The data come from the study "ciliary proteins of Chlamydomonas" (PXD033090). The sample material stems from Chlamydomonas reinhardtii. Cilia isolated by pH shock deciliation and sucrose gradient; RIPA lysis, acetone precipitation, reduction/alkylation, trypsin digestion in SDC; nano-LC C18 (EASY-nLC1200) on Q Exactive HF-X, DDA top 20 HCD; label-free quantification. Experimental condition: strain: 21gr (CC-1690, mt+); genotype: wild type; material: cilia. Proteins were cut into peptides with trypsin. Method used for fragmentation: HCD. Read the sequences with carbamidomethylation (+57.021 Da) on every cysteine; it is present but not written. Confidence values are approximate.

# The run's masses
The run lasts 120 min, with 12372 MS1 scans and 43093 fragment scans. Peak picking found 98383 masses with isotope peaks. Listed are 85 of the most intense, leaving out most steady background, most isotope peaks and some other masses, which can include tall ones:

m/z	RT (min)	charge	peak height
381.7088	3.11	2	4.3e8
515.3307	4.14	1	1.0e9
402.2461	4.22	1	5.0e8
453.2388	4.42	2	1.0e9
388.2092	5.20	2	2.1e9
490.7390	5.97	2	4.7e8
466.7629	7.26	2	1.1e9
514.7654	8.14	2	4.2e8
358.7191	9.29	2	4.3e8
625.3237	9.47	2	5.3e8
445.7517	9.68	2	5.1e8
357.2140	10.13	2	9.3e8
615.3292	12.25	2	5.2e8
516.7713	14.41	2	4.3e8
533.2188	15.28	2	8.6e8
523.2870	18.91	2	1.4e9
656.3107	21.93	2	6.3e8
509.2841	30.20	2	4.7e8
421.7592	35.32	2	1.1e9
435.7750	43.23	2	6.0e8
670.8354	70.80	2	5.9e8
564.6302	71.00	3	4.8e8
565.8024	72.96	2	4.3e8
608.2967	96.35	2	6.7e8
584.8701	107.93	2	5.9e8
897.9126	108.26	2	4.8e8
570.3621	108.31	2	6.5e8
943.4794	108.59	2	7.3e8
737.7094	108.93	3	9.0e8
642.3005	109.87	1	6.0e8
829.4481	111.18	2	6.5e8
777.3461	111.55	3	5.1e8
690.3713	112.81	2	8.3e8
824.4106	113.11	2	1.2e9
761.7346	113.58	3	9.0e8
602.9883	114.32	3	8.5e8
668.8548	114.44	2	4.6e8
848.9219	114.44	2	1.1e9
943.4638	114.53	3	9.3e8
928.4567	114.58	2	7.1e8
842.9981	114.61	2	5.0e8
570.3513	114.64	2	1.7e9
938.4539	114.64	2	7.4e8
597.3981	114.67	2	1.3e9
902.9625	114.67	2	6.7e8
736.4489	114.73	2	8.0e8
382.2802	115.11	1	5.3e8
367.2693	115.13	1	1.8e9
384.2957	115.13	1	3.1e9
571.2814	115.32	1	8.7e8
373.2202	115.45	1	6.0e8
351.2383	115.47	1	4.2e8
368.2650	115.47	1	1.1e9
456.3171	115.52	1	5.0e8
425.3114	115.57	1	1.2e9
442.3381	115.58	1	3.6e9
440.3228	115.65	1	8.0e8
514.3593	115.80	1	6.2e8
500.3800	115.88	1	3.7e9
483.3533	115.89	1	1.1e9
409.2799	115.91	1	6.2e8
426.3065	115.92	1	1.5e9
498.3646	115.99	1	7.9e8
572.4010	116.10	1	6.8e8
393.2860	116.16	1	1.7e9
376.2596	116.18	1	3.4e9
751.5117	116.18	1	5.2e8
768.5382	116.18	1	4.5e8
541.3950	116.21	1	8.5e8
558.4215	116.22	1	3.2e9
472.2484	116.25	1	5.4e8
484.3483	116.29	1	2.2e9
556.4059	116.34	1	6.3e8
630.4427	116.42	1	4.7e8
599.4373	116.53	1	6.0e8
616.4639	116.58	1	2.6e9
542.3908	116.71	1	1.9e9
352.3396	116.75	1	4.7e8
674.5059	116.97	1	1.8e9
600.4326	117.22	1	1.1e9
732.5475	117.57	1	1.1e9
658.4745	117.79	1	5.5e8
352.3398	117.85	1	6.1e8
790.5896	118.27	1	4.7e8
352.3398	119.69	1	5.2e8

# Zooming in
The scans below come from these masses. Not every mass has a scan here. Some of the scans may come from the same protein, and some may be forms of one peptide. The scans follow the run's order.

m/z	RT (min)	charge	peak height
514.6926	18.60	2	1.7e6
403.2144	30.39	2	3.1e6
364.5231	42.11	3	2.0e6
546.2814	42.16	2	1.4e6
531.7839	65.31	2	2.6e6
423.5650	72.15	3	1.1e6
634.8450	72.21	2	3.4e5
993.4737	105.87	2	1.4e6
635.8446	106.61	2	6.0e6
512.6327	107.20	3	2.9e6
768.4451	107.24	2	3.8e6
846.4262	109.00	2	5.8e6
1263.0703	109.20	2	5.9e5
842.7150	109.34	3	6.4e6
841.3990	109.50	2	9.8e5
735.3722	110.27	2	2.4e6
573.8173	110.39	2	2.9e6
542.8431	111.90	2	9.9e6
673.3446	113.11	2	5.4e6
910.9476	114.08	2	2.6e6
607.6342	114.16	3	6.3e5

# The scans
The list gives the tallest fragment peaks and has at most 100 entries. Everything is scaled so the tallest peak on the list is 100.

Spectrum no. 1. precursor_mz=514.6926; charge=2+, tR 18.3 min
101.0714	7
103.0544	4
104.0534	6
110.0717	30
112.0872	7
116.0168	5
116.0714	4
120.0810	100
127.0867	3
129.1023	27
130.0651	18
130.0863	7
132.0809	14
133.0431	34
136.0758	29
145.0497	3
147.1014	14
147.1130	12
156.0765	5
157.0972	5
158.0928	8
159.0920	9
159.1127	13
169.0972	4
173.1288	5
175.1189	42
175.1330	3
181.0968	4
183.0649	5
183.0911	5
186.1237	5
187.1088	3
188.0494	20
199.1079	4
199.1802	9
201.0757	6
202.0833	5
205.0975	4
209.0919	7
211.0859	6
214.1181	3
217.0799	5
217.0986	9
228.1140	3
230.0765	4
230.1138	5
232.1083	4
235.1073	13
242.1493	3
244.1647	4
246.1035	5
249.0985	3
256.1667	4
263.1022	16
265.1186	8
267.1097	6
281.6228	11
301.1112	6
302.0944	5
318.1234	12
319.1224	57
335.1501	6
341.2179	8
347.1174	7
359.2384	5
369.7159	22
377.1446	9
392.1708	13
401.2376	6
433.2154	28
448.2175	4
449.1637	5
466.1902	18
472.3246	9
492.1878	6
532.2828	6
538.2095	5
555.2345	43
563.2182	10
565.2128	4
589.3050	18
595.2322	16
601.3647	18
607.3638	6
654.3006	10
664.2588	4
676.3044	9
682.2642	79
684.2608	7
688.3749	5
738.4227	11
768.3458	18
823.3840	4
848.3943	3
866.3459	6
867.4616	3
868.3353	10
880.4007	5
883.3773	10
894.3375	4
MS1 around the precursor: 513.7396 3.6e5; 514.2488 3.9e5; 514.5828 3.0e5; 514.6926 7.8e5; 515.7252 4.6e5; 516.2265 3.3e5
Proposed peptides:
1. CWSEMCR - 99%
Protein: Dynein axonemal heavy chain 7 (CHLRE_05g244250v5, A0A2K3DSC5)
Annotation: 175.1189 y1, 335.1501 y2, 466.1902 y3, 595.2322 y4, 682.2642 y5, 868.3353 y6, 347.1174 b2, 158.0928 y1-NH3, 318.1234 y2-NH3, 449.1637 y3-NH3, 664.2588 y5-H2O, 133.0431 a1, 319.1224 a2, 104.0534 immonium M, 112.0872 immonium R-NH3, 159.0920 immonium W

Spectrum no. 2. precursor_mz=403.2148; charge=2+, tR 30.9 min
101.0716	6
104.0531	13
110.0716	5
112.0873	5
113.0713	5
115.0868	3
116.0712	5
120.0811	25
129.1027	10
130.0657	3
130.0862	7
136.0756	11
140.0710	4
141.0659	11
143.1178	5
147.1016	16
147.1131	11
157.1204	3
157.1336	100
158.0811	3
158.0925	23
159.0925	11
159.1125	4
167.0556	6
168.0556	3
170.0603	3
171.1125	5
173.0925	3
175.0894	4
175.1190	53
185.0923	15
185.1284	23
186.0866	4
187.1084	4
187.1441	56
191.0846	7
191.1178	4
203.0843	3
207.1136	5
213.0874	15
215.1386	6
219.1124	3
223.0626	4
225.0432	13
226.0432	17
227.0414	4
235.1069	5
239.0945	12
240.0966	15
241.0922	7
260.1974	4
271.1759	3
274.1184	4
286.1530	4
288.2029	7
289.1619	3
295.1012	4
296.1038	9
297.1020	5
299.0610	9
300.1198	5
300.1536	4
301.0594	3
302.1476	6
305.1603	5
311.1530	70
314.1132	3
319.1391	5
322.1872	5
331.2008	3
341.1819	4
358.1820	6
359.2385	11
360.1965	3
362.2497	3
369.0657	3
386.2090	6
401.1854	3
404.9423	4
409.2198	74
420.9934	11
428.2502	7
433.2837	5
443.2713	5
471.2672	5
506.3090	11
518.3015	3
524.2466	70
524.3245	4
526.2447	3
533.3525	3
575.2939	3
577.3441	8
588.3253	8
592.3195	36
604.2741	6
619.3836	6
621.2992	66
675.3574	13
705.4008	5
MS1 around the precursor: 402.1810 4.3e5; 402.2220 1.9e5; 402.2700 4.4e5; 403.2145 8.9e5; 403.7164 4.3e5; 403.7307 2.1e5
Proposed peptides:
1. ALPDSFR - 85%
2. something unlisted - 15%
Protein: Dynein axonemal heavy chain 7 (CHLRE_05g244250v5, A0A2K3DSC5)
Annotation: 175.1190 y1, 322.1872 y2, 409.2198 y3, 524.2466 y4, 621.2992 y5, 311.1530 y5^2+, 185.1284 b2, 158.0925 y1-NH3, 305.1603 y2-NH3, 604.2741 y5-NH3, 302.1476 y5-H2O^2+, 157.1336 a2, 185.0923 PD-CO internal, 207.1136 SF-CO internal, 213.0874 PD internal, 235.1069 SF internal, 300.1198 PDS internal, 112.0873 immonium R-NH3, 120.0811 immonium F

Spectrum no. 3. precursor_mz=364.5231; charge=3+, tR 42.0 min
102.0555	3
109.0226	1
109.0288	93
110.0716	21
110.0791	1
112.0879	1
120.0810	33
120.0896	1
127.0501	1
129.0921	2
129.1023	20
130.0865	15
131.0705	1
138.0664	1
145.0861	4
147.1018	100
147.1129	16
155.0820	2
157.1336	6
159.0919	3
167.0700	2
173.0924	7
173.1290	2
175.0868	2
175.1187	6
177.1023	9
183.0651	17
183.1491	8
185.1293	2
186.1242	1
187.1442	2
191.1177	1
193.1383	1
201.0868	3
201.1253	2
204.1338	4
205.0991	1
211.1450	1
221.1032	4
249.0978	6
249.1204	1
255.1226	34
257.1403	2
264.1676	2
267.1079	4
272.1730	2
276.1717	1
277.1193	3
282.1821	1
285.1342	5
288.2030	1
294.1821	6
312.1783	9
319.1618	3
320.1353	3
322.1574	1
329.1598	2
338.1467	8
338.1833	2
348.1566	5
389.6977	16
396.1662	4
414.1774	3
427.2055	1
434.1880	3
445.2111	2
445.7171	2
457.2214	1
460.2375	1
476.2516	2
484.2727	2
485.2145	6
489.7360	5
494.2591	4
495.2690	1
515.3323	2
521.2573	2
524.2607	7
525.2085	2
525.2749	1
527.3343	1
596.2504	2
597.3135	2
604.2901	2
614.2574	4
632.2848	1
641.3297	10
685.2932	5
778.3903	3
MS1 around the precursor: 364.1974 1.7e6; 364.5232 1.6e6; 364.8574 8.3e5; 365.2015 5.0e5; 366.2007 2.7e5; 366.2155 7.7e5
Proposed peptides:
1. LAEHFEAFK - 99%
Protein: Dynein axonemal heavy chain 7 (CHLRE_05g244250v5, A0A2K3DSC5)
Annotation: 147.1129 y1, 294.1821 y2, 494.2591 y4, 641.3297 y5, 778.3903 y6, 389.6977 y6^2+, 489.7360 y8^2+, 185.1293 b2, 129.1023 y1-H2O, 130.0865 y1-NH3, 276.1717 y2-H2O, 476.2516 y4-H2O, 445.2111 y7-H2O^2+, 157.1336 a2, 320.1353 AEH-H2O internal, 338.1467 AEH internal, 348.1566 FEA internal, 396.1662 EHF-H2O internal, 414.1774 EHF internal, 485.2145 AEHF internal, 102.0555 immonium E, 110.0716 immonium H, 120.0810 immonium F

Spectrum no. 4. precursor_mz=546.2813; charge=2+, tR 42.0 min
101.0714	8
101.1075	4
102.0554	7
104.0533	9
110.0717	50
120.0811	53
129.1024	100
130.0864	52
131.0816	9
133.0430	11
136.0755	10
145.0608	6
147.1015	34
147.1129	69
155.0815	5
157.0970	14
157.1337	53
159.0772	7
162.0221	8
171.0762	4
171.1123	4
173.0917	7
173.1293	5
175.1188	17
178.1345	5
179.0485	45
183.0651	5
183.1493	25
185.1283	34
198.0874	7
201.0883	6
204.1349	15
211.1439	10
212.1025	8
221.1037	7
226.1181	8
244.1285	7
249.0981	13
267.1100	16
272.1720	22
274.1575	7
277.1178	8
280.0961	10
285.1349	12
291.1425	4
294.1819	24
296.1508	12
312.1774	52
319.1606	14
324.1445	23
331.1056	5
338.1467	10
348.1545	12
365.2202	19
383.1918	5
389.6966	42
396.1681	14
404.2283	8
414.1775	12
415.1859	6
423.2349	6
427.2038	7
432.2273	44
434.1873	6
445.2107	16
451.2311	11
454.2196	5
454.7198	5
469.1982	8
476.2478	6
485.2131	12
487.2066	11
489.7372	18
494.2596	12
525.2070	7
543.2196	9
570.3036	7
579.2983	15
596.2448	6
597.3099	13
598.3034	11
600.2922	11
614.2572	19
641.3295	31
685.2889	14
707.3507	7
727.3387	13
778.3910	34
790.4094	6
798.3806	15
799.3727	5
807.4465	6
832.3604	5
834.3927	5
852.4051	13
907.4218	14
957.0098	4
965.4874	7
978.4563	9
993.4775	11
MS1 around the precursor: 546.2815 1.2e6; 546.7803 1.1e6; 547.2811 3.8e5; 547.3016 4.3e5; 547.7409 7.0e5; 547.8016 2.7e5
Same neutral mass as scan 3, at another charge and at about the same time. Recurring here: scan 3's b2, y1, y2, y4, y5, y6, y6^2+ and y8^2+.
Proposed peptides:
1. LAEHFEAFK - 99%
Protein: Dynein axonemal heavy chain 7 (CHLRE_05g244250v5, A0A2K3DSC5)
Annotation: 147.1129 y1, 294.1819 y2, 365.2202 y3, 494.2596 y4, 641.3295 y5, 778.3910 y6, 389.6966 y6^2+, 907.4218 y7, 454.2196 y7^2+, 978.4563 y8, 489.7372 y8^2+, 185.1283 b2, 451.2311 b4, 226.1181 b4^2+, 598.3034 b5, 727.3387 b6, 798.3806 b7, 129.1024 y1-H2O, 130.0864 y1-NH3, 476.2478 y4-H2O, 445.2107 y7-H2O^2+, 157.1337 a2, 423.2349 a4, 570.3036 a5, 338.1467 AEH internal, 348.1545 FEA internal, 396.1681 EHF-H2O internal, 414.1775 EHF internal, 485.2131 AEHF internal, 543.2196 EHFE internal, 101.1075 immonium K, 102.0554 immonium E, 110.0717 immonium H, 120.0811 immonium F, 454.7198 y7^2+ iso1

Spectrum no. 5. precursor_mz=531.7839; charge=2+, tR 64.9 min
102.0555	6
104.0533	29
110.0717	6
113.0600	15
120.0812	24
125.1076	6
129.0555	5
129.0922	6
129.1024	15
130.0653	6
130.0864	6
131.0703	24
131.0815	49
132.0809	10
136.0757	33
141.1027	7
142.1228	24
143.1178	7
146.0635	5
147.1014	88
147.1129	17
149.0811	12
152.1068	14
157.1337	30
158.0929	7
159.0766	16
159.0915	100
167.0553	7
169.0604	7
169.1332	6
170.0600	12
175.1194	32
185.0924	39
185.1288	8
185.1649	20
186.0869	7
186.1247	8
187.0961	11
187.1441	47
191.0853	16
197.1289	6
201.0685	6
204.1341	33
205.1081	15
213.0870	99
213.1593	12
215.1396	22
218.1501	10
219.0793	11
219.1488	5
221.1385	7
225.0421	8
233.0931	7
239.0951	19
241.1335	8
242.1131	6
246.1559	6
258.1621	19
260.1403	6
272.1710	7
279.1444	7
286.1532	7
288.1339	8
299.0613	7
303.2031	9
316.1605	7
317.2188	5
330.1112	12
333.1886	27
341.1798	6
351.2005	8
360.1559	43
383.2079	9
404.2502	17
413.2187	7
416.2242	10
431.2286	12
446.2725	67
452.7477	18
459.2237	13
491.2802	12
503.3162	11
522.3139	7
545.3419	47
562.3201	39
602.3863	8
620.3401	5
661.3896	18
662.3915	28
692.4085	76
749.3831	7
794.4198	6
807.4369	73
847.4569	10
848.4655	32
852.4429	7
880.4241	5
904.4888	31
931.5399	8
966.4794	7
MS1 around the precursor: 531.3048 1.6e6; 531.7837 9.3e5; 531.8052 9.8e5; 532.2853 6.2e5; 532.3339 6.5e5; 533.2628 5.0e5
Proposed peptides:
1. SAPDFVISAR - 99%
Protein: Dynein axonemal heavy chain 7 (CHLRE_05g244250v5, A0A2K3DSC5)
Annotation: 175.1194 y1, 246.1559 y2, 333.1886 y3, 446.2725 y4, 545.3419 y5, 692.4085 y6, 807.4369 y7, 904.4888 y8, 452.7477 y8^2+, 159.0766 b2, 158.0929 y1-NH3, 316.1605 y3-NH3, 131.0815 a2, 360.1559 PDF internal, 459.2237 PDFV internal, 120.0812 immonium F

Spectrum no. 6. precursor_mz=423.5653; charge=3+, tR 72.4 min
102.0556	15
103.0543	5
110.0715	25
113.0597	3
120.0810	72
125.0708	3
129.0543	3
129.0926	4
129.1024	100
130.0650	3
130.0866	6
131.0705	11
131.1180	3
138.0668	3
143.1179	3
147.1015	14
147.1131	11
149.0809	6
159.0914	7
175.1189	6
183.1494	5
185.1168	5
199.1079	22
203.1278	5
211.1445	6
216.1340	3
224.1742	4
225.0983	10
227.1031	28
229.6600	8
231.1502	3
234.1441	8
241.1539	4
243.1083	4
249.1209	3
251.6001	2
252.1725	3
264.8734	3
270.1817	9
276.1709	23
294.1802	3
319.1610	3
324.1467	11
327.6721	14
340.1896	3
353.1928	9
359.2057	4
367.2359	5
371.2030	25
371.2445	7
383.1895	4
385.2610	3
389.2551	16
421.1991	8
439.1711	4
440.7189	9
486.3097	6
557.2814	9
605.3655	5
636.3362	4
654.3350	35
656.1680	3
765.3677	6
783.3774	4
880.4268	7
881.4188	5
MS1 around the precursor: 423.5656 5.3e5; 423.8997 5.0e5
Proposed peptides:
1. FKLPEPWHSK - 99%
Protein: Dynein axonemal heavy chain 7 (CHLRE_05g244250v5, A0A2K3DSC5)
Annotation: 147.1131 y1, 234.1441 y2, 371.2030 y3, 557.2814 y4, 654.3350 y5, 327.6721 y5^2+, 783.3774 y6, 880.4268 y7, 440.7189 y7^2+, 276.1709 b2, 389.2551 b3, 486.3097 b4, 129.1024 y1-H2O, 130.0866 y1-NH3, 216.1340 y2-H2O, 353.1928 y3-H2O, 319.1610 y5-NH3^2+, 765.3677 y6-H2O, 383.1895 y6-H2O^2+, 371.2445 b3-H2O, 183.1494 LP-CO internal, 199.1079 PE-CO internal, 211.1445 LP internal, 225.0983 HS internal, 227.1031 PE internal, 324.1467 WH internal, 421.1991 PWH internal, 102.0556 immonium E, 110.0715 immonium H, 120.0810 immonium F, 159.0914 immonium W

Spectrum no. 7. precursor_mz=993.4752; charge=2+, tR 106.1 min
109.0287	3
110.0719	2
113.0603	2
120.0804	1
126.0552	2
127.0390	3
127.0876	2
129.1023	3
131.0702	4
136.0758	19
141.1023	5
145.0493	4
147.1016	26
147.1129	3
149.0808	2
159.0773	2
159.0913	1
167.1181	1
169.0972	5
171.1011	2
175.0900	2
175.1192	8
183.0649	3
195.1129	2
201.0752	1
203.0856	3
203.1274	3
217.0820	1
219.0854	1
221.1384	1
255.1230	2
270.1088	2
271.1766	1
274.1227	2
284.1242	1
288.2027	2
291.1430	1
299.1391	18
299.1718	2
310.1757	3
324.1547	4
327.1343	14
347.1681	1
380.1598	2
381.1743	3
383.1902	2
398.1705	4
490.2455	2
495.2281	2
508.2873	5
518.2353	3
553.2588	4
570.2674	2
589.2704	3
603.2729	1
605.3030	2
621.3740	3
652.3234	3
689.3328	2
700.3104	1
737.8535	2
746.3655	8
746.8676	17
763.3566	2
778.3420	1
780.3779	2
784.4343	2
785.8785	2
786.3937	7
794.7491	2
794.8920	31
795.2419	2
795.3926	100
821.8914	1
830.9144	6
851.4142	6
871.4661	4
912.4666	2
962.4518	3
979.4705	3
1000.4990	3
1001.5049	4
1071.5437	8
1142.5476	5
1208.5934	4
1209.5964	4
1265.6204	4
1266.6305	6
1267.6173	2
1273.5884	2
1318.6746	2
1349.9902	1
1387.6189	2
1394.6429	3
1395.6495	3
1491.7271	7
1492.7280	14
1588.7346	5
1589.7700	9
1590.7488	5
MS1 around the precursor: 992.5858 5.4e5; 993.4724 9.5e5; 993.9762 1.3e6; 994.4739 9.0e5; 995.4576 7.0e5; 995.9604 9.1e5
Proposed peptides:
1. YYAPPEGHAESYLGYIR - 99%
Protein: Dynein axonemal heavy chain 7 (CHLRE_05g244250v5, A0A2K3DSC5)
Annotation: 175.1192 y1, 288.2027 y2, 508.2873 y4, 621.3740 y5, 784.4343 y6, 871.4661 y7, 1000.4990 y8, 1071.5437 y9, 1208.5934 y10, 1265.6204 y11, 1491.7271 y13, 746.3655 y13^2+, 794.8920 y14^2+, 327.1343 b2, 398.1705 b3, 495.2281 b4, 778.3420 b7, 271.1766 y2-NH3, 689.3328 y12-NH3^2+, 737.8535 y13-NH3^2+, 785.8785 y14-H2O^2+, 821.8914 y15-NH3^2+, 380.1598 b3-H2O, 299.1391 a2, 284.1242 PEG internal, 324.1547 PPE internal, 381.1743 PPEG internal, 518.2353 PPEGH internal, 589.2704 PPEGHA internal, 110.0719 immonium H, 136.0758 immonium Y, 1209.5964 y10 iso1

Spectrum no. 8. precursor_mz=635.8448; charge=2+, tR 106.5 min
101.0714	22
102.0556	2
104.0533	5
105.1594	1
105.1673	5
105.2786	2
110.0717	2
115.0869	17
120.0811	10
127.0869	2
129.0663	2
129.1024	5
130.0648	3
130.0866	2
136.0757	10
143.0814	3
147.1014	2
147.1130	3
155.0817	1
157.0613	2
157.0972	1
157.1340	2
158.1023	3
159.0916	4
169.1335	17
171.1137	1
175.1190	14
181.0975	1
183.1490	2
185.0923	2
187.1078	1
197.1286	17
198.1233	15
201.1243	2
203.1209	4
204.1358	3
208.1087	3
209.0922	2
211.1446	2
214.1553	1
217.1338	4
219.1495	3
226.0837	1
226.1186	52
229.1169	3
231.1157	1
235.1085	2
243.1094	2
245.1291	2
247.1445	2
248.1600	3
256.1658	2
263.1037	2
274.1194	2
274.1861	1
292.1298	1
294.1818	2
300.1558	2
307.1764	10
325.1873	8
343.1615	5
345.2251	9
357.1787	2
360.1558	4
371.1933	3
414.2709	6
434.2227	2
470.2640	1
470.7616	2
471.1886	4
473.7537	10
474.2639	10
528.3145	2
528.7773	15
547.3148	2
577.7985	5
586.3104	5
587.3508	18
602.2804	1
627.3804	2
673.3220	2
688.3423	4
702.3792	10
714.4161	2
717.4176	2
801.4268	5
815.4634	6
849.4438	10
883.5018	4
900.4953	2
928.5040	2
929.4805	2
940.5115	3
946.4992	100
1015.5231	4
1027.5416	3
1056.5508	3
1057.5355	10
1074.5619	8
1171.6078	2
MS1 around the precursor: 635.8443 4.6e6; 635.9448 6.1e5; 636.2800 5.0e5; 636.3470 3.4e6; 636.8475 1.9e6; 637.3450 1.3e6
Proposed peptides:
1. VPQPFDIEAVR - 99%
Protein: Dynein axonemal heavy chain 7 (CHLRE_05g244250v5, A0A2K3DSC5)
Annotation: 175.1190 y1, 274.1861 y2, 345.2251 y3, 474.2639 y4, 587.3508 y5, 294.1818 y5^2+, 702.3792 y6, 849.4438 y7, 946.4992 y8, 473.7537 y8^2+, 1074.5619 y9, 1171.6078 y10, 586.3104 y10^2+, 197.1286 b2, 325.1873 b3, 929.4805 y8-NH3, 1056.5508 y9-H2O, 1057.5355 y9-NH3, 528.7773 y9-H2O^2+, 577.7985 y10-NH3^2+, 307.1764 b3-H2O, 169.1335 a2, 171.1137 AV internal, 198.1233 PQ-CO internal, 201.1243 DI-CO internal, 217.1338 PF-CO internal, 226.1186 PQ internal, 229.1169 DI internal, 235.1085 FD-CO internal, 245.1291 PF internal, 263.1037 FD internal, 300.1558 EAV internal, 360.1558 PFD internal, 602.2804 PFDIE internal, 673.3220 PFDIEA internal, 101.0714 immonium Q, 102.0556 immonium E, 120.0811 immonium F
Further peaks fit a co-eluting peptide: AAIDVICNPLGK (2+, m/z 635.85): 143.0814 b2, 147.1130 y1, 204.1358 y2, 256.1658 b3, 371.1933 b4, 414.2709 y4, 470.2640 b5, 528.3145 y5, 688.3423 y6, 801.4268 y7, 900.4953 y8, 1015.5231 y9

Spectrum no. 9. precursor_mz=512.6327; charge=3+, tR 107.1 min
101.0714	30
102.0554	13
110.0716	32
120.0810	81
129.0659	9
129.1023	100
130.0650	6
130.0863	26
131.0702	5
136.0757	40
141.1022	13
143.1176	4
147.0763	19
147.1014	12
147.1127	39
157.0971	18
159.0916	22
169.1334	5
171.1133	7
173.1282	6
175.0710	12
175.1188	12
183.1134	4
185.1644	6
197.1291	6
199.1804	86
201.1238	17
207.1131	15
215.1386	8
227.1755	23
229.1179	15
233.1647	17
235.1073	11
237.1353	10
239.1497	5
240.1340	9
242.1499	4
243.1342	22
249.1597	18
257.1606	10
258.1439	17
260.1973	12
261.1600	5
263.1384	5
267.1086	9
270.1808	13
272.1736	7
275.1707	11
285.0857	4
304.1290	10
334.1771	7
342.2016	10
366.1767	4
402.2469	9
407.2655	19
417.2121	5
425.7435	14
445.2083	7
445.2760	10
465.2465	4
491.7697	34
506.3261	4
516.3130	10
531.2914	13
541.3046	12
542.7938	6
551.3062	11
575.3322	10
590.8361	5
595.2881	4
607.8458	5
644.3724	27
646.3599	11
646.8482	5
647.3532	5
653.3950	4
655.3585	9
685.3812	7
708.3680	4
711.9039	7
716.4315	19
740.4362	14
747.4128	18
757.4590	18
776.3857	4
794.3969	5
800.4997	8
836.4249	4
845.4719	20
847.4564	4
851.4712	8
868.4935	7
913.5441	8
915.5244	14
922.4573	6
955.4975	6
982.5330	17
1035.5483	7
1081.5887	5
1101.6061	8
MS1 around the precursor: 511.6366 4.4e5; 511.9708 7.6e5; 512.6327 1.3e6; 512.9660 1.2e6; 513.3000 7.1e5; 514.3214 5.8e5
Proposed peptides:
1. LLEVVHESLAGLQK - 99%
Protein: Dynein axonemal heavy chain 7 (CHLRE_05g244250v5, A0A2K3DSC5)
Annotation: 147.1127 y1, 275.1707 y2, 445.2760 y4, 516.3130 y5, 716.4315 y7, 845.4719 y8, 982.5330 y9, 491.7697 y9^2+, 1081.5887 y10, 541.3046 y10^2+, 590.8361 y11^2+, 655.3585 y12^2+, 711.9039 y13^2+, 227.1755 b2, 129.1023 y1-H2O, 130.0863 y1-NH3, 257.1606 y2-H2O, 258.1439 y2-NH3, 646.3599 y12-H2O^2+, 646.8482 y12-NH3^2+, 199.1804 a2, 242.1499 LAG internal, 342.2016 LEV internal, 366.1767 VHE internal, 465.2465 EVVH internal, 101.0714 immonium Q, 102.0554 immonium E, 110.0716 immonium H, 647.3532 y12-NH3^2+ iso1

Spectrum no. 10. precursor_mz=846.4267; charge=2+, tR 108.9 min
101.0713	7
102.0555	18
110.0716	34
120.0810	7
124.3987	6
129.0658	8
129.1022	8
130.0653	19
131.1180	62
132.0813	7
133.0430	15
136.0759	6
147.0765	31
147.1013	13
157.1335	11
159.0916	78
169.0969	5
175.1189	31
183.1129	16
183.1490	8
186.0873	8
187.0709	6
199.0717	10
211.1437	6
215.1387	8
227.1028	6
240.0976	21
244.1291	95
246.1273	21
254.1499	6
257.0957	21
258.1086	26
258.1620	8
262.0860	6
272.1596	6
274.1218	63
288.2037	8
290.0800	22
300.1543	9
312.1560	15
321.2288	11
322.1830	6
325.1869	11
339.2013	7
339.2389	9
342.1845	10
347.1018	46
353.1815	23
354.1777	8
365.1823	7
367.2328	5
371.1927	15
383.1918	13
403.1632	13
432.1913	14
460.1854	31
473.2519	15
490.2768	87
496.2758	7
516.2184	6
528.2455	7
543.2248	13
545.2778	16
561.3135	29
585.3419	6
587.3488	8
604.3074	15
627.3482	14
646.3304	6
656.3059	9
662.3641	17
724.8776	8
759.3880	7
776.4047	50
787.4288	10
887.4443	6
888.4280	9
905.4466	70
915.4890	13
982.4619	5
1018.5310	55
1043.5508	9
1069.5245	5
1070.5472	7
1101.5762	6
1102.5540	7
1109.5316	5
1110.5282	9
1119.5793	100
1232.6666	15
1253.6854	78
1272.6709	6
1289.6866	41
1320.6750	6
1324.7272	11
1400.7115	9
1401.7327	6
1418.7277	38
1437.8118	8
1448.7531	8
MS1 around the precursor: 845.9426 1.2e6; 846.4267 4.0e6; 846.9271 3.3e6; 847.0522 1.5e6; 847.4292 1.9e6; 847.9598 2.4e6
Proposed peptides:
1. LCEGLTLENTAPAFR - 99%
Protein: Dynein axonemal heavy chain 7 (CHLRE_05g244250v5, A0A2K3DSC5)
Annotation: 175.1189 y1, 490.2768 y4, 561.3135 y5, 662.3641 y6, 776.4047 y7, 905.4466 y8, 1018.5310 y9, 1119.5793 y10, 1232.6666 y11, 1289.6866 y12, 1418.7277 y13, 274.1218 b2, 403.1632 b3, 460.1854 b4, 473.2519 y4-NH3, 887.4443 y8-H2O, 888.4280 y8-NH3, 1101.5762 y10-H2O, 1102.5540 y10-NH3, 1400.7115 y13-H2O, 656.3059 b6-H2O, 246.1273 a2, 432.1913 a4, 169.0969 AP internal, 187.0709 EG internal, 215.1387 LT internal, 254.1499 GLT-H2O internal, 262.0860 CE-CO internal, 272.1596 GLT internal, 290.0800 CE internal, 300.1543 EGL internal, 347.1018 CEG internal, 102.0555 immonium E, 120.0810 immonium F, 133.0430 immonium C(cam)

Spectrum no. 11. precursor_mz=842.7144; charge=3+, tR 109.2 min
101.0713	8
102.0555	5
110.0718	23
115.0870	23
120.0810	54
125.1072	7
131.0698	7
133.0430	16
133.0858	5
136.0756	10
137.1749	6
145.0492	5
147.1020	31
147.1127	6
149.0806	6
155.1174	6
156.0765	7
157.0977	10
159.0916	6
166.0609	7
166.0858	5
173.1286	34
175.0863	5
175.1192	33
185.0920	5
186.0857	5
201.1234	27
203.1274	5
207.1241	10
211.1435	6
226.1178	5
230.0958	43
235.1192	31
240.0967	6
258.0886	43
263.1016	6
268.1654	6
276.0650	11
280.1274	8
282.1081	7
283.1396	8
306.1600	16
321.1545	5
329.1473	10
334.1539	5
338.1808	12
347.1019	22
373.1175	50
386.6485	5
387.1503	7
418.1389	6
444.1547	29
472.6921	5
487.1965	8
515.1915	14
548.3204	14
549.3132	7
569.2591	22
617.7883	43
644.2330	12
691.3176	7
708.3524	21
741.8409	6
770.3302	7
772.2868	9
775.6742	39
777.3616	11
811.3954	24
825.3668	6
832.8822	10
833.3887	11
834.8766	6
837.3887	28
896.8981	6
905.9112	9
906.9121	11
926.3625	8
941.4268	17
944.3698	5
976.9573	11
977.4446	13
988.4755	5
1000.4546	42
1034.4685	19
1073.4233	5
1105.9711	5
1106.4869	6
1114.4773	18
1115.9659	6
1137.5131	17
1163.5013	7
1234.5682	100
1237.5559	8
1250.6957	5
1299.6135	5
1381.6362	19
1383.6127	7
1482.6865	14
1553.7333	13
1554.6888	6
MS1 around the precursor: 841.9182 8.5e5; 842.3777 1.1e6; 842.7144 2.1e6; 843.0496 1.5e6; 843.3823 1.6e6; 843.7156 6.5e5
Proposed peptides:
1. LSPCDAAEQATFPHYECPLYR with an M+1 precursor - 99%
Protein: Dynein axonemal heavy chain 7 (CHLRE_05g244250v5, A0A2K3DSC5)
Annotation: 175.1192 y1, 338.1808 y2, 548.3204 y4, 708.3524 y5, 837.3887 y6, 1000.4546 y7, 1137.5131 y8, 569.2591 y8^2+, 1234.5682 y9, 617.7883 y9^2+, 1381.6362 y10, 691.3176 y10^2+, 1482.6865 y11, 741.8409 y11^2+, 1553.7333 y12, 777.3616 y12^2+, 905.9112 y14^2+, 941.4268 y15^2+, 976.9573 y16^2+, 1034.4685 y17^2+, 1114.4773 y18^2+, 775.6742 y19^3+, 201.1234 b2, 321.1545 y2-NH3, 832.8822 y13-NH3^2+, 896.8981 y14-H2O^2+, 1105.9711 y18-NH3^2+, 173.1286 a2, 157.0977 SP-CO internal, 185.0920 SP internal, 207.1241 PH-CO internal, 211.1435 PL internal, 230.0958 PC-CO internal, 235.1192 PH internal, 258.0886 PC internal, 276.0650 CD internal, 329.1473 AEQ internal, 347.1019 CDA internal, 373.1175 PCD internal, 387.1503 DAAE internal, 418.1389 CDAA internal, 444.1547 PCDA internal, 515.1915 PCDAA internal, 644.2330 PCDAAE internal, 101.0713 immonium Q, 102.0555 immonium E, 110.0718 immonium H, 120.0810 immonium F, 133.0430 immonium C(cam), 136.0756 immonium Y, 833.3887 y13-NH3^2+ iso1

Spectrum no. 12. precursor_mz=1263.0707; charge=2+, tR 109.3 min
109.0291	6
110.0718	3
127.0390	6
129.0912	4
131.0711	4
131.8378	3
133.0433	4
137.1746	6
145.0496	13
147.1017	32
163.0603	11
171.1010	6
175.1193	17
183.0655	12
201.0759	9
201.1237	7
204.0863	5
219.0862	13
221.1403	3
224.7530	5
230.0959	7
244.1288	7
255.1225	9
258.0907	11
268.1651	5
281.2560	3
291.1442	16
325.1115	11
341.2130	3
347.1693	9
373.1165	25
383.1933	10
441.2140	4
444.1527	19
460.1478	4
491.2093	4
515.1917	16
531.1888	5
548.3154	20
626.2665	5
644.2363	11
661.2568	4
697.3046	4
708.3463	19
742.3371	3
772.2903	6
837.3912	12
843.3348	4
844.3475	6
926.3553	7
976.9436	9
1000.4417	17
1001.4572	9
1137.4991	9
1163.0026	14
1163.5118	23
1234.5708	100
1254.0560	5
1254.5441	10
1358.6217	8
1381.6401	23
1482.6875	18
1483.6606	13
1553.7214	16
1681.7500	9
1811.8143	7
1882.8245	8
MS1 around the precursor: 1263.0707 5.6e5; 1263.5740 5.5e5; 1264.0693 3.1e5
Proposed peptides:
1. LSPCDAAEQATFPHYECPLYR - 99%
Protein: Dynein axonemal heavy chain 7 (CHLRE_05g244250v5, A0A2K3DSC5)
Annotation: 175.1193 y1, 548.3154 y4, 708.3463 y5, 837.3912 y6, 1000.4417 y7, 1137.4991 y8, 1234.5708 y9, 1381.6401 y10, 1482.6875 y11, 1553.7214 y12, 1681.7500 y13, 976.9436 y16^2+, 1163.0026 y19^2+, 201.1237 b2, 844.3475 b8, 626.2665 b6-H2O, 697.3046 b7-H2O, 1254.0560 p-H2O^2+, 1254.5441 p-NH3^2+, 230.0959 PC-CO internal, 258.0907 PC internal, 373.1165 PCD internal, 444.1527 PCDA internal, 460.1478 SPCD internal, 515.1917 PCDAA internal, 644.2363 PCDAAE internal, 110.0718 immonium H, 133.0433 immonium C(cam), 1163.5118 y19^2+ iso1

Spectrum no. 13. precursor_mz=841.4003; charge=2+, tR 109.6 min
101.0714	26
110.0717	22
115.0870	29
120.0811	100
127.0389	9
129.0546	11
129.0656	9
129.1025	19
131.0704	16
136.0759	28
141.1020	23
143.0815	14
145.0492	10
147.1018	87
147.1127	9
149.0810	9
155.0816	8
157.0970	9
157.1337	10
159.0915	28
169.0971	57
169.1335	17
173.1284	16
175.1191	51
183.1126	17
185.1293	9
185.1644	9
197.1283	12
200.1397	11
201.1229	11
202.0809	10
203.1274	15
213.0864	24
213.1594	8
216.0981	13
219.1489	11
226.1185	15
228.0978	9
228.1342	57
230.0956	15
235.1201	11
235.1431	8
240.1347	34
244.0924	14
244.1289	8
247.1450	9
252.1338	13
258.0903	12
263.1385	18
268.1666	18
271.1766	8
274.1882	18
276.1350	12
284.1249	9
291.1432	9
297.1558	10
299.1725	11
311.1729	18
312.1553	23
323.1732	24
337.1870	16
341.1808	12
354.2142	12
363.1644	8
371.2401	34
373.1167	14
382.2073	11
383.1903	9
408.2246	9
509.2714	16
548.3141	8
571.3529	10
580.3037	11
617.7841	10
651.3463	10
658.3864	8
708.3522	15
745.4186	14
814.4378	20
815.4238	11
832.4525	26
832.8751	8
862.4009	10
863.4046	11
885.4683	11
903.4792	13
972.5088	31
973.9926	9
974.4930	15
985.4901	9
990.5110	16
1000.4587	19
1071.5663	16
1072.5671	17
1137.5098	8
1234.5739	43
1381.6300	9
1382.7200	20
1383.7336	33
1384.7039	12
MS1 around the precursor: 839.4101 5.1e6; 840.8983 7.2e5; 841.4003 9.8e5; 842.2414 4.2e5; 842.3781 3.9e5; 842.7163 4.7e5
Compared with scan 12, the neutral mass is about 843.34 Da lighter. The peaks in common include scan 12's y1, y4, y5, y7, y8, y9 and y10.
Proposed peptides:
1. QATFPHYECPLYR - 80%
2. something unlisted - 20%
Protein: Dynein axonemal heavy chain 7 (CHLRE_05g244250v5, A0A2K3DSC5), if the peptide is right
Annotation: 175.1191 y1, 548.3141 y4, 708.3522 y5, 1000.4587 y7, 1137.5098 y8, 1234.5739 y9, 617.7841 y9^2+, 1381.6300 y10, 284.1249 b3-NH3, 101.0714 a1, 832.8751 p-NH3^2+, 110.0717 immonium H, 120.0811 immonium F, 136.0759 immonium Y

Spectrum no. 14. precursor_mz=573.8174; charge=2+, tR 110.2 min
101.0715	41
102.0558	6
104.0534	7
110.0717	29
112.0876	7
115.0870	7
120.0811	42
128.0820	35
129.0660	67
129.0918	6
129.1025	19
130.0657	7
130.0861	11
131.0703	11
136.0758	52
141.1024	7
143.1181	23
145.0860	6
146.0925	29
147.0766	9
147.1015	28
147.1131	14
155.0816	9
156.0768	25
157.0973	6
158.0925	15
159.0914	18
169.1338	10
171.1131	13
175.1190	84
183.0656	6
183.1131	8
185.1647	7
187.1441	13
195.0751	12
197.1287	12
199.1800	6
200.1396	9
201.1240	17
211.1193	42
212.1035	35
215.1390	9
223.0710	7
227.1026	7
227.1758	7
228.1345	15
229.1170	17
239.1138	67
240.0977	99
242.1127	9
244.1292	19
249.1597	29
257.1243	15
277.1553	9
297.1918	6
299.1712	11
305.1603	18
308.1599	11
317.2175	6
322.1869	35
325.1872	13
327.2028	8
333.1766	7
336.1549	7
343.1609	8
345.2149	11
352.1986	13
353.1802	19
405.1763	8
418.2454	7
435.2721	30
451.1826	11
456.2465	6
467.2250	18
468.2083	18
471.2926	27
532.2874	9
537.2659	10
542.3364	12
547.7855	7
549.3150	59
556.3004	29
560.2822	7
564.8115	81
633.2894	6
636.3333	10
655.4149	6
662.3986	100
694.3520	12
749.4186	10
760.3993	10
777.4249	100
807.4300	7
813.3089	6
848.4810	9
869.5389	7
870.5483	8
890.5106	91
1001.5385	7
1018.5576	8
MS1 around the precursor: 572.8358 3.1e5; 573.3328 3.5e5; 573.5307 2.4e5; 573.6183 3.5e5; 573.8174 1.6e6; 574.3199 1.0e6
Proposed peptides:
1. QQLDLNLFR - 99%
Protein: Dynein axonemal heavy chain 7 (CHLRE_05g244250v5, A0A2K3DSC5)
Annotation: 175.1190 y1, 322.1869 y2, 435.2721 y3, 549.3150 y4, 662.3986 y5, 777.4249 y6, 890.5106 y7, 257.1243 b2, 158.0925 y1-NH3, 305.1603 y2-NH3, 418.2454 y3-NH3, 532.2874 y4-NH3, 760.3993 y6-NH3, 1001.5385 y8-NH3, 239.1138 b2-H2O, 240.0977 b2-NH3, 352.1986 b3-H2O, 353.1802 b3-NH3, 467.2250 b4-H2O, 468.2083 b4-NH3, 694.3520 b6-H2O, 807.4300 b7-H2O, 101.0715 a1, 564.8115 p-H2O^2+, 200.1396 LN-CO internal, 201.1240 LD-CO internal, 228.1345 LN internal, 229.1170 LD internal, 343.1609 DLN internal, 456.2465 LDLN internal, 112.0876 immonium R-NH3, 120.0811 immonium F

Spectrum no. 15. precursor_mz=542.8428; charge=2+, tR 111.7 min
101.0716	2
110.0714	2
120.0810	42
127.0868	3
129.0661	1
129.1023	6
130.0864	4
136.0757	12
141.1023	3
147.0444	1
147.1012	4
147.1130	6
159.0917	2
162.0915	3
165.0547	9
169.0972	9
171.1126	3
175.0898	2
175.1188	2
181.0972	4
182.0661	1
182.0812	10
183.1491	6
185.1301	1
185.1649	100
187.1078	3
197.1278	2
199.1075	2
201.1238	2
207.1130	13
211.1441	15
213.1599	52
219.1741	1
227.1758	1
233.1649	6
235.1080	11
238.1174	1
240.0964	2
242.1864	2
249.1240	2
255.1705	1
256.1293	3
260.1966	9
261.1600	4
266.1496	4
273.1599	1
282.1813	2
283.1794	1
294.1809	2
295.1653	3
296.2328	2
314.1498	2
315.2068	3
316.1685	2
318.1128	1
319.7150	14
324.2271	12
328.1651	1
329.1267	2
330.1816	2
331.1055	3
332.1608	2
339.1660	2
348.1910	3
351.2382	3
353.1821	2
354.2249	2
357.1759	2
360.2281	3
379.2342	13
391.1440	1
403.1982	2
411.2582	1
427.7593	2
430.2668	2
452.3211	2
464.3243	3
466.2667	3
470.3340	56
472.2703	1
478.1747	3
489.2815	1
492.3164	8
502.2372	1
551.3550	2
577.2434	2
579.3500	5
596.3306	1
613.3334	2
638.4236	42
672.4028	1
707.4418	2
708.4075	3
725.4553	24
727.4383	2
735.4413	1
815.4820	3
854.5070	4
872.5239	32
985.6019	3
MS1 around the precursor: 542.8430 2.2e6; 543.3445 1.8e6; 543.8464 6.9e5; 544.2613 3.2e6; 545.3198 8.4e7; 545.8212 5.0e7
Proposed peptides:
1. VLFSPAPLIK - 99%
Protein: Dynein axonemal heavy chain 7 (CHLRE_05g244250v5, A0A2K3DSC5)
Annotation: 147.1130 y1, 260.1966 y2, 470.3340 y4, 638.4236 y6, 319.7150 y6^2+, 725.4553 y7, 872.5239 y8, 985.6019 y9, 213.1599 b2, 360.2281 b3, 129.1023 y1-H2O, 130.0864 y1-NH3, 242.1864 y2-H2O, 452.3211 y4-H2O, 707.4418 y7-H2O, 354.2249 y7-H2O^2+, 854.5070 y8-H2O, 427.7593 y8-H2O^2+, 185.1649 a2, 141.1023 PA-CO internal, 169.0972 PA internal, 183.1491 PL-CO internal, 207.1130 FS-CO internal, 211.1441 PL internal, 227.1758 LI internal, 233.1649 LF-CO internal, 235.1080 FS internal, 238.1174 SPA-H2O internal, 256.1293 SPA internal, 261.1600 LF internal, 266.1496 PAP internal, 282.1813 APL internal, 314.1498 FSP-H2O internal, 324.2271 PLI internal, 330.1816 LFS-H2O internal, 332.1608 FSP internal, 348.1910 LFS internal, 353.1821 SPAP internal, 379.2342 PAPL internal, 403.1982 FSPA internal, 492.3164 PAPLI internal, 120.0810 immonium F

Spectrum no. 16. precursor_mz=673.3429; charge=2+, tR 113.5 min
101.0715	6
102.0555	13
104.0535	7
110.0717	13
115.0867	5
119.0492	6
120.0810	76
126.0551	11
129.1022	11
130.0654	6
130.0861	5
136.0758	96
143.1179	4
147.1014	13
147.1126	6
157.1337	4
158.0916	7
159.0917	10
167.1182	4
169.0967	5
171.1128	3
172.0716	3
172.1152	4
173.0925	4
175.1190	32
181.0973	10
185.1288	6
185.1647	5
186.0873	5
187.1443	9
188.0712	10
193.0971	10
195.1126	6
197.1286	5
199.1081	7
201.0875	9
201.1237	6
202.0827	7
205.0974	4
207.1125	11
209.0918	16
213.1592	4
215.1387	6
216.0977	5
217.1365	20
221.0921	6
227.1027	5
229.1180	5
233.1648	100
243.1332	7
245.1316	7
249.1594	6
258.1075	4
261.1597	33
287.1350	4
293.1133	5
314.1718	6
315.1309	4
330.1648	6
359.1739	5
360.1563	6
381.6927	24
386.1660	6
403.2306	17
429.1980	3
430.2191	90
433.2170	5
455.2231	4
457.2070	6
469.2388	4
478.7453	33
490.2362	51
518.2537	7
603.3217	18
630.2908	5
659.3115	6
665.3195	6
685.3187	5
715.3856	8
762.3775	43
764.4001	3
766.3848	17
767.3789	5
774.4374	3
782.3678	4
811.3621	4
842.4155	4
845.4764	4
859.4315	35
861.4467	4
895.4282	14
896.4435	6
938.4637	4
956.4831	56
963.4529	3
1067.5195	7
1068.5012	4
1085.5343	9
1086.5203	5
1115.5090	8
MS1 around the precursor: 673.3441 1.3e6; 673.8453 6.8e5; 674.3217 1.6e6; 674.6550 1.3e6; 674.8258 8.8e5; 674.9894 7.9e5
Proposed peptides:
1. FIEPPPFDLDR - 99%
Protein: Dynein axonemal heavy chain 7 (CHLRE_05g244250v5, A0A2K3DSC5)
Annotation: 175.1190 y1, 403.2306 y3, 518.2537 y4, 665.3195 y5, 762.3775 y6, 381.6927 y6^2+, 859.4315 y7, 430.2191 y7^2+, 956.4831 y8, 478.7453 y8^2+, 1085.5343 y9, 261.1597 b2, 158.0916 y1-NH3, 1067.5195 y9-H2O, 1068.5012 y9-NH3, 233.1648 a2, 167.1182 PP-CO internal, 195.1126 PP internal, 199.1081 EP-CO internal, 201.1237 DL-CO internal, 209.0918 EP-H2O internal, 215.1387 IE-CO internal, 227.1027 EP internal, 229.1180 DL internal, 243.1332 IE internal, 360.1563 PFD internal, 457.2070 PPFD internal, 685.3187 PPFDLD internal, 102.0555 immonium E, 120.0810 immonium F

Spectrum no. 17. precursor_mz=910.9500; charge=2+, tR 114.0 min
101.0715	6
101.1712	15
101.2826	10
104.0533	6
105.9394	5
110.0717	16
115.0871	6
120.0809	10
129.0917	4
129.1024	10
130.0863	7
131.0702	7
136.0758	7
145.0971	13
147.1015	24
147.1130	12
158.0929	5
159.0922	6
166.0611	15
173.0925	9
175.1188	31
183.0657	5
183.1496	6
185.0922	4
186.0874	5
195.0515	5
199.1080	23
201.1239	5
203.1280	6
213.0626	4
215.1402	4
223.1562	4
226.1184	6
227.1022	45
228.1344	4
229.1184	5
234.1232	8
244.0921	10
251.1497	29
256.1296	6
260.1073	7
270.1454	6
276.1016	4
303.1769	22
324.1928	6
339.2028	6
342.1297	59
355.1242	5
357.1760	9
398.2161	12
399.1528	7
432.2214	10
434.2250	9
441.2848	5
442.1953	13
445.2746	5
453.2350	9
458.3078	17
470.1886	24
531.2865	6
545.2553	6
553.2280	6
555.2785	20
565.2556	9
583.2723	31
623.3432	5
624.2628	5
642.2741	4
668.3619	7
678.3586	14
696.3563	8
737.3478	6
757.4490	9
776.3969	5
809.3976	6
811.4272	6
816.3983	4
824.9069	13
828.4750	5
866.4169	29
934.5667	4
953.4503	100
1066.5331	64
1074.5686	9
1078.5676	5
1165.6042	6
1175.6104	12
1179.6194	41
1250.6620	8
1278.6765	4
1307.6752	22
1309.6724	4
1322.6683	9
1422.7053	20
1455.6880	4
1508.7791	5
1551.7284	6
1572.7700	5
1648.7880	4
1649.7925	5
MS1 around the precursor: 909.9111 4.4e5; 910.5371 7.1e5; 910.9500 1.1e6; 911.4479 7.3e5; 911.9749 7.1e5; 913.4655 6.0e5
Proposed peptides:
1. TAPEDGALISGMFVEGAR - 99%
Protein: Dynein axonemal heavy chain 7 (CHLRE_05g244250v5, A0A2K3DSC5)
Annotation: 175.1188 y1, 303.1769 y3, 432.2214 y4, 531.2865 y5, 678.3586 y6, 809.3976 y7, 866.4169 y8, 953.4503 y9, 1066.5331 y10, 1179.6194 y11, 1250.6620 y12, 1307.6752 y13, 1422.7053 y14, 1551.7284 y15, 1648.7880 y16, 824.9069 y16^2+, 173.0925 b2, 270.1454 b3, 642.2741 b7, 158.0929 y1-NH3, 816.3983 y16-NH3^2+, 553.2280 b6-H2O, 624.2628 b7-H2O, 737.3478 b8-H2O, 145.0971 a2, 244.0921 DGA internal, 276.1016 SGM internal, 342.1297 PED internal, 357.1760 DGAL internal, 399.1528 PEDG internal, 470.1886 PEDGA internal, 583.2723 PEDGAL internal, 104.0533 immonium M, 120.0809 immonium F, 1649.7925 y16 iso1

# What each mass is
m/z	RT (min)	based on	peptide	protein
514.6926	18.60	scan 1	CWSEMCR	Dynein axonemal heavy chain 7 (A0A2K3DSC5)
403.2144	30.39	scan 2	ALPDSFR	Dynein axonemal heavy chain 7 (A0A2K3DSC5)
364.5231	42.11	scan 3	LAEHFEAFK	Dynein axonemal heavy chain 7 (A0A2K3DSC5)
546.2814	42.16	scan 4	LAEHFEAFK	Dynein axonemal heavy chain 7 (A0A2K3DSC5)
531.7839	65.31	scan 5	SAPDFVISAR	Dynein axonemal heavy chain 7 (A0A2K3DSC5)
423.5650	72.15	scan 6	FKLPEPWHSK	Dynein axonemal heavy chain 7 (A0A2K3DSC5)
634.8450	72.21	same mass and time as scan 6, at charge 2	FKLPEPWHSK	Dynein axonemal heavy chain 7 (A0A2K3DSC5)
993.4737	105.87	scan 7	YYAPPEGHAESYLGYIR	Dynein axonemal heavy chain 7 (A0A2K3DSC5)
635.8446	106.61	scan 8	VPQPFDIEAVR	Dynein axonemal heavy chain 7 (A0A2K3DSC5)
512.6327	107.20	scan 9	LLEVVHESLAGLQK	Dynein axonemal heavy chain 7 (A0A2K3DSC5)
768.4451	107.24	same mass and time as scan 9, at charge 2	LLEVVHESLAGLQK	Dynein axonemal heavy chain 7 (A0A2K3DSC5)
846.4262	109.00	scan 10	LCEGLTLENTAPAFR	Dynein axonemal heavy chain 7 (A0A2K3DSC5)
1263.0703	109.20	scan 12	LSPCDAAEQATFPHYECPLYR	Dynein axonemal heavy chain 7 (A0A2K3DSC5)
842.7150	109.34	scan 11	LSPCDAAEQATFPHYECPLYR with an M+1 precursor	Dynein axonemal heavy chain 7 (A0A2K3DSC5)
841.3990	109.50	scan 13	QATFPHYECPLYR (uncertain)	Dynein axonemal heavy chain 7 (A0A2K3DSC5), if the peptide is right
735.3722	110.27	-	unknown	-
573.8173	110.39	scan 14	QQLDLNLFR	Dynein axonemal heavy chain 7 (A0A2K3DSC5)
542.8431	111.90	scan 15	VLFSPAPLIK	Dynein axonemal heavy chain 7 (A0A2K3DSC5)
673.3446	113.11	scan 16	FIEPPPFDLDR	Dynein axonemal heavy chain 7 (A0A2K3DSC5)
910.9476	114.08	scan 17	TAPEDGALISGMFVEGAR	Dynein axonemal heavy chain 7 (A0A2K3DSC5)
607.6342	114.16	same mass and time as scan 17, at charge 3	TAPEDGALISGMFVEGAR	Dynein axonemal heavy chain 7 (A0A2K3DSC5)

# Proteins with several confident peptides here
- Scans 1, 2, 3, 4, 5, 6, 7, 8, 9, 10, 11, 12, 14, 15, 16 and 17: 14 peptides of Dynein axonemal heavy chain 7 (CHLRE_05g244250v5, A0A2K3DSC5). These scans cover residues 3573-3581, 3605-3627, 3645-3654, 3688-3698, 3779-3793, 3883-3892, 3962-3978, 4043-4053, 4078-4091, 4202-4219 and 4234-4264 of its 4309 residues. Scan 13 may belong here too.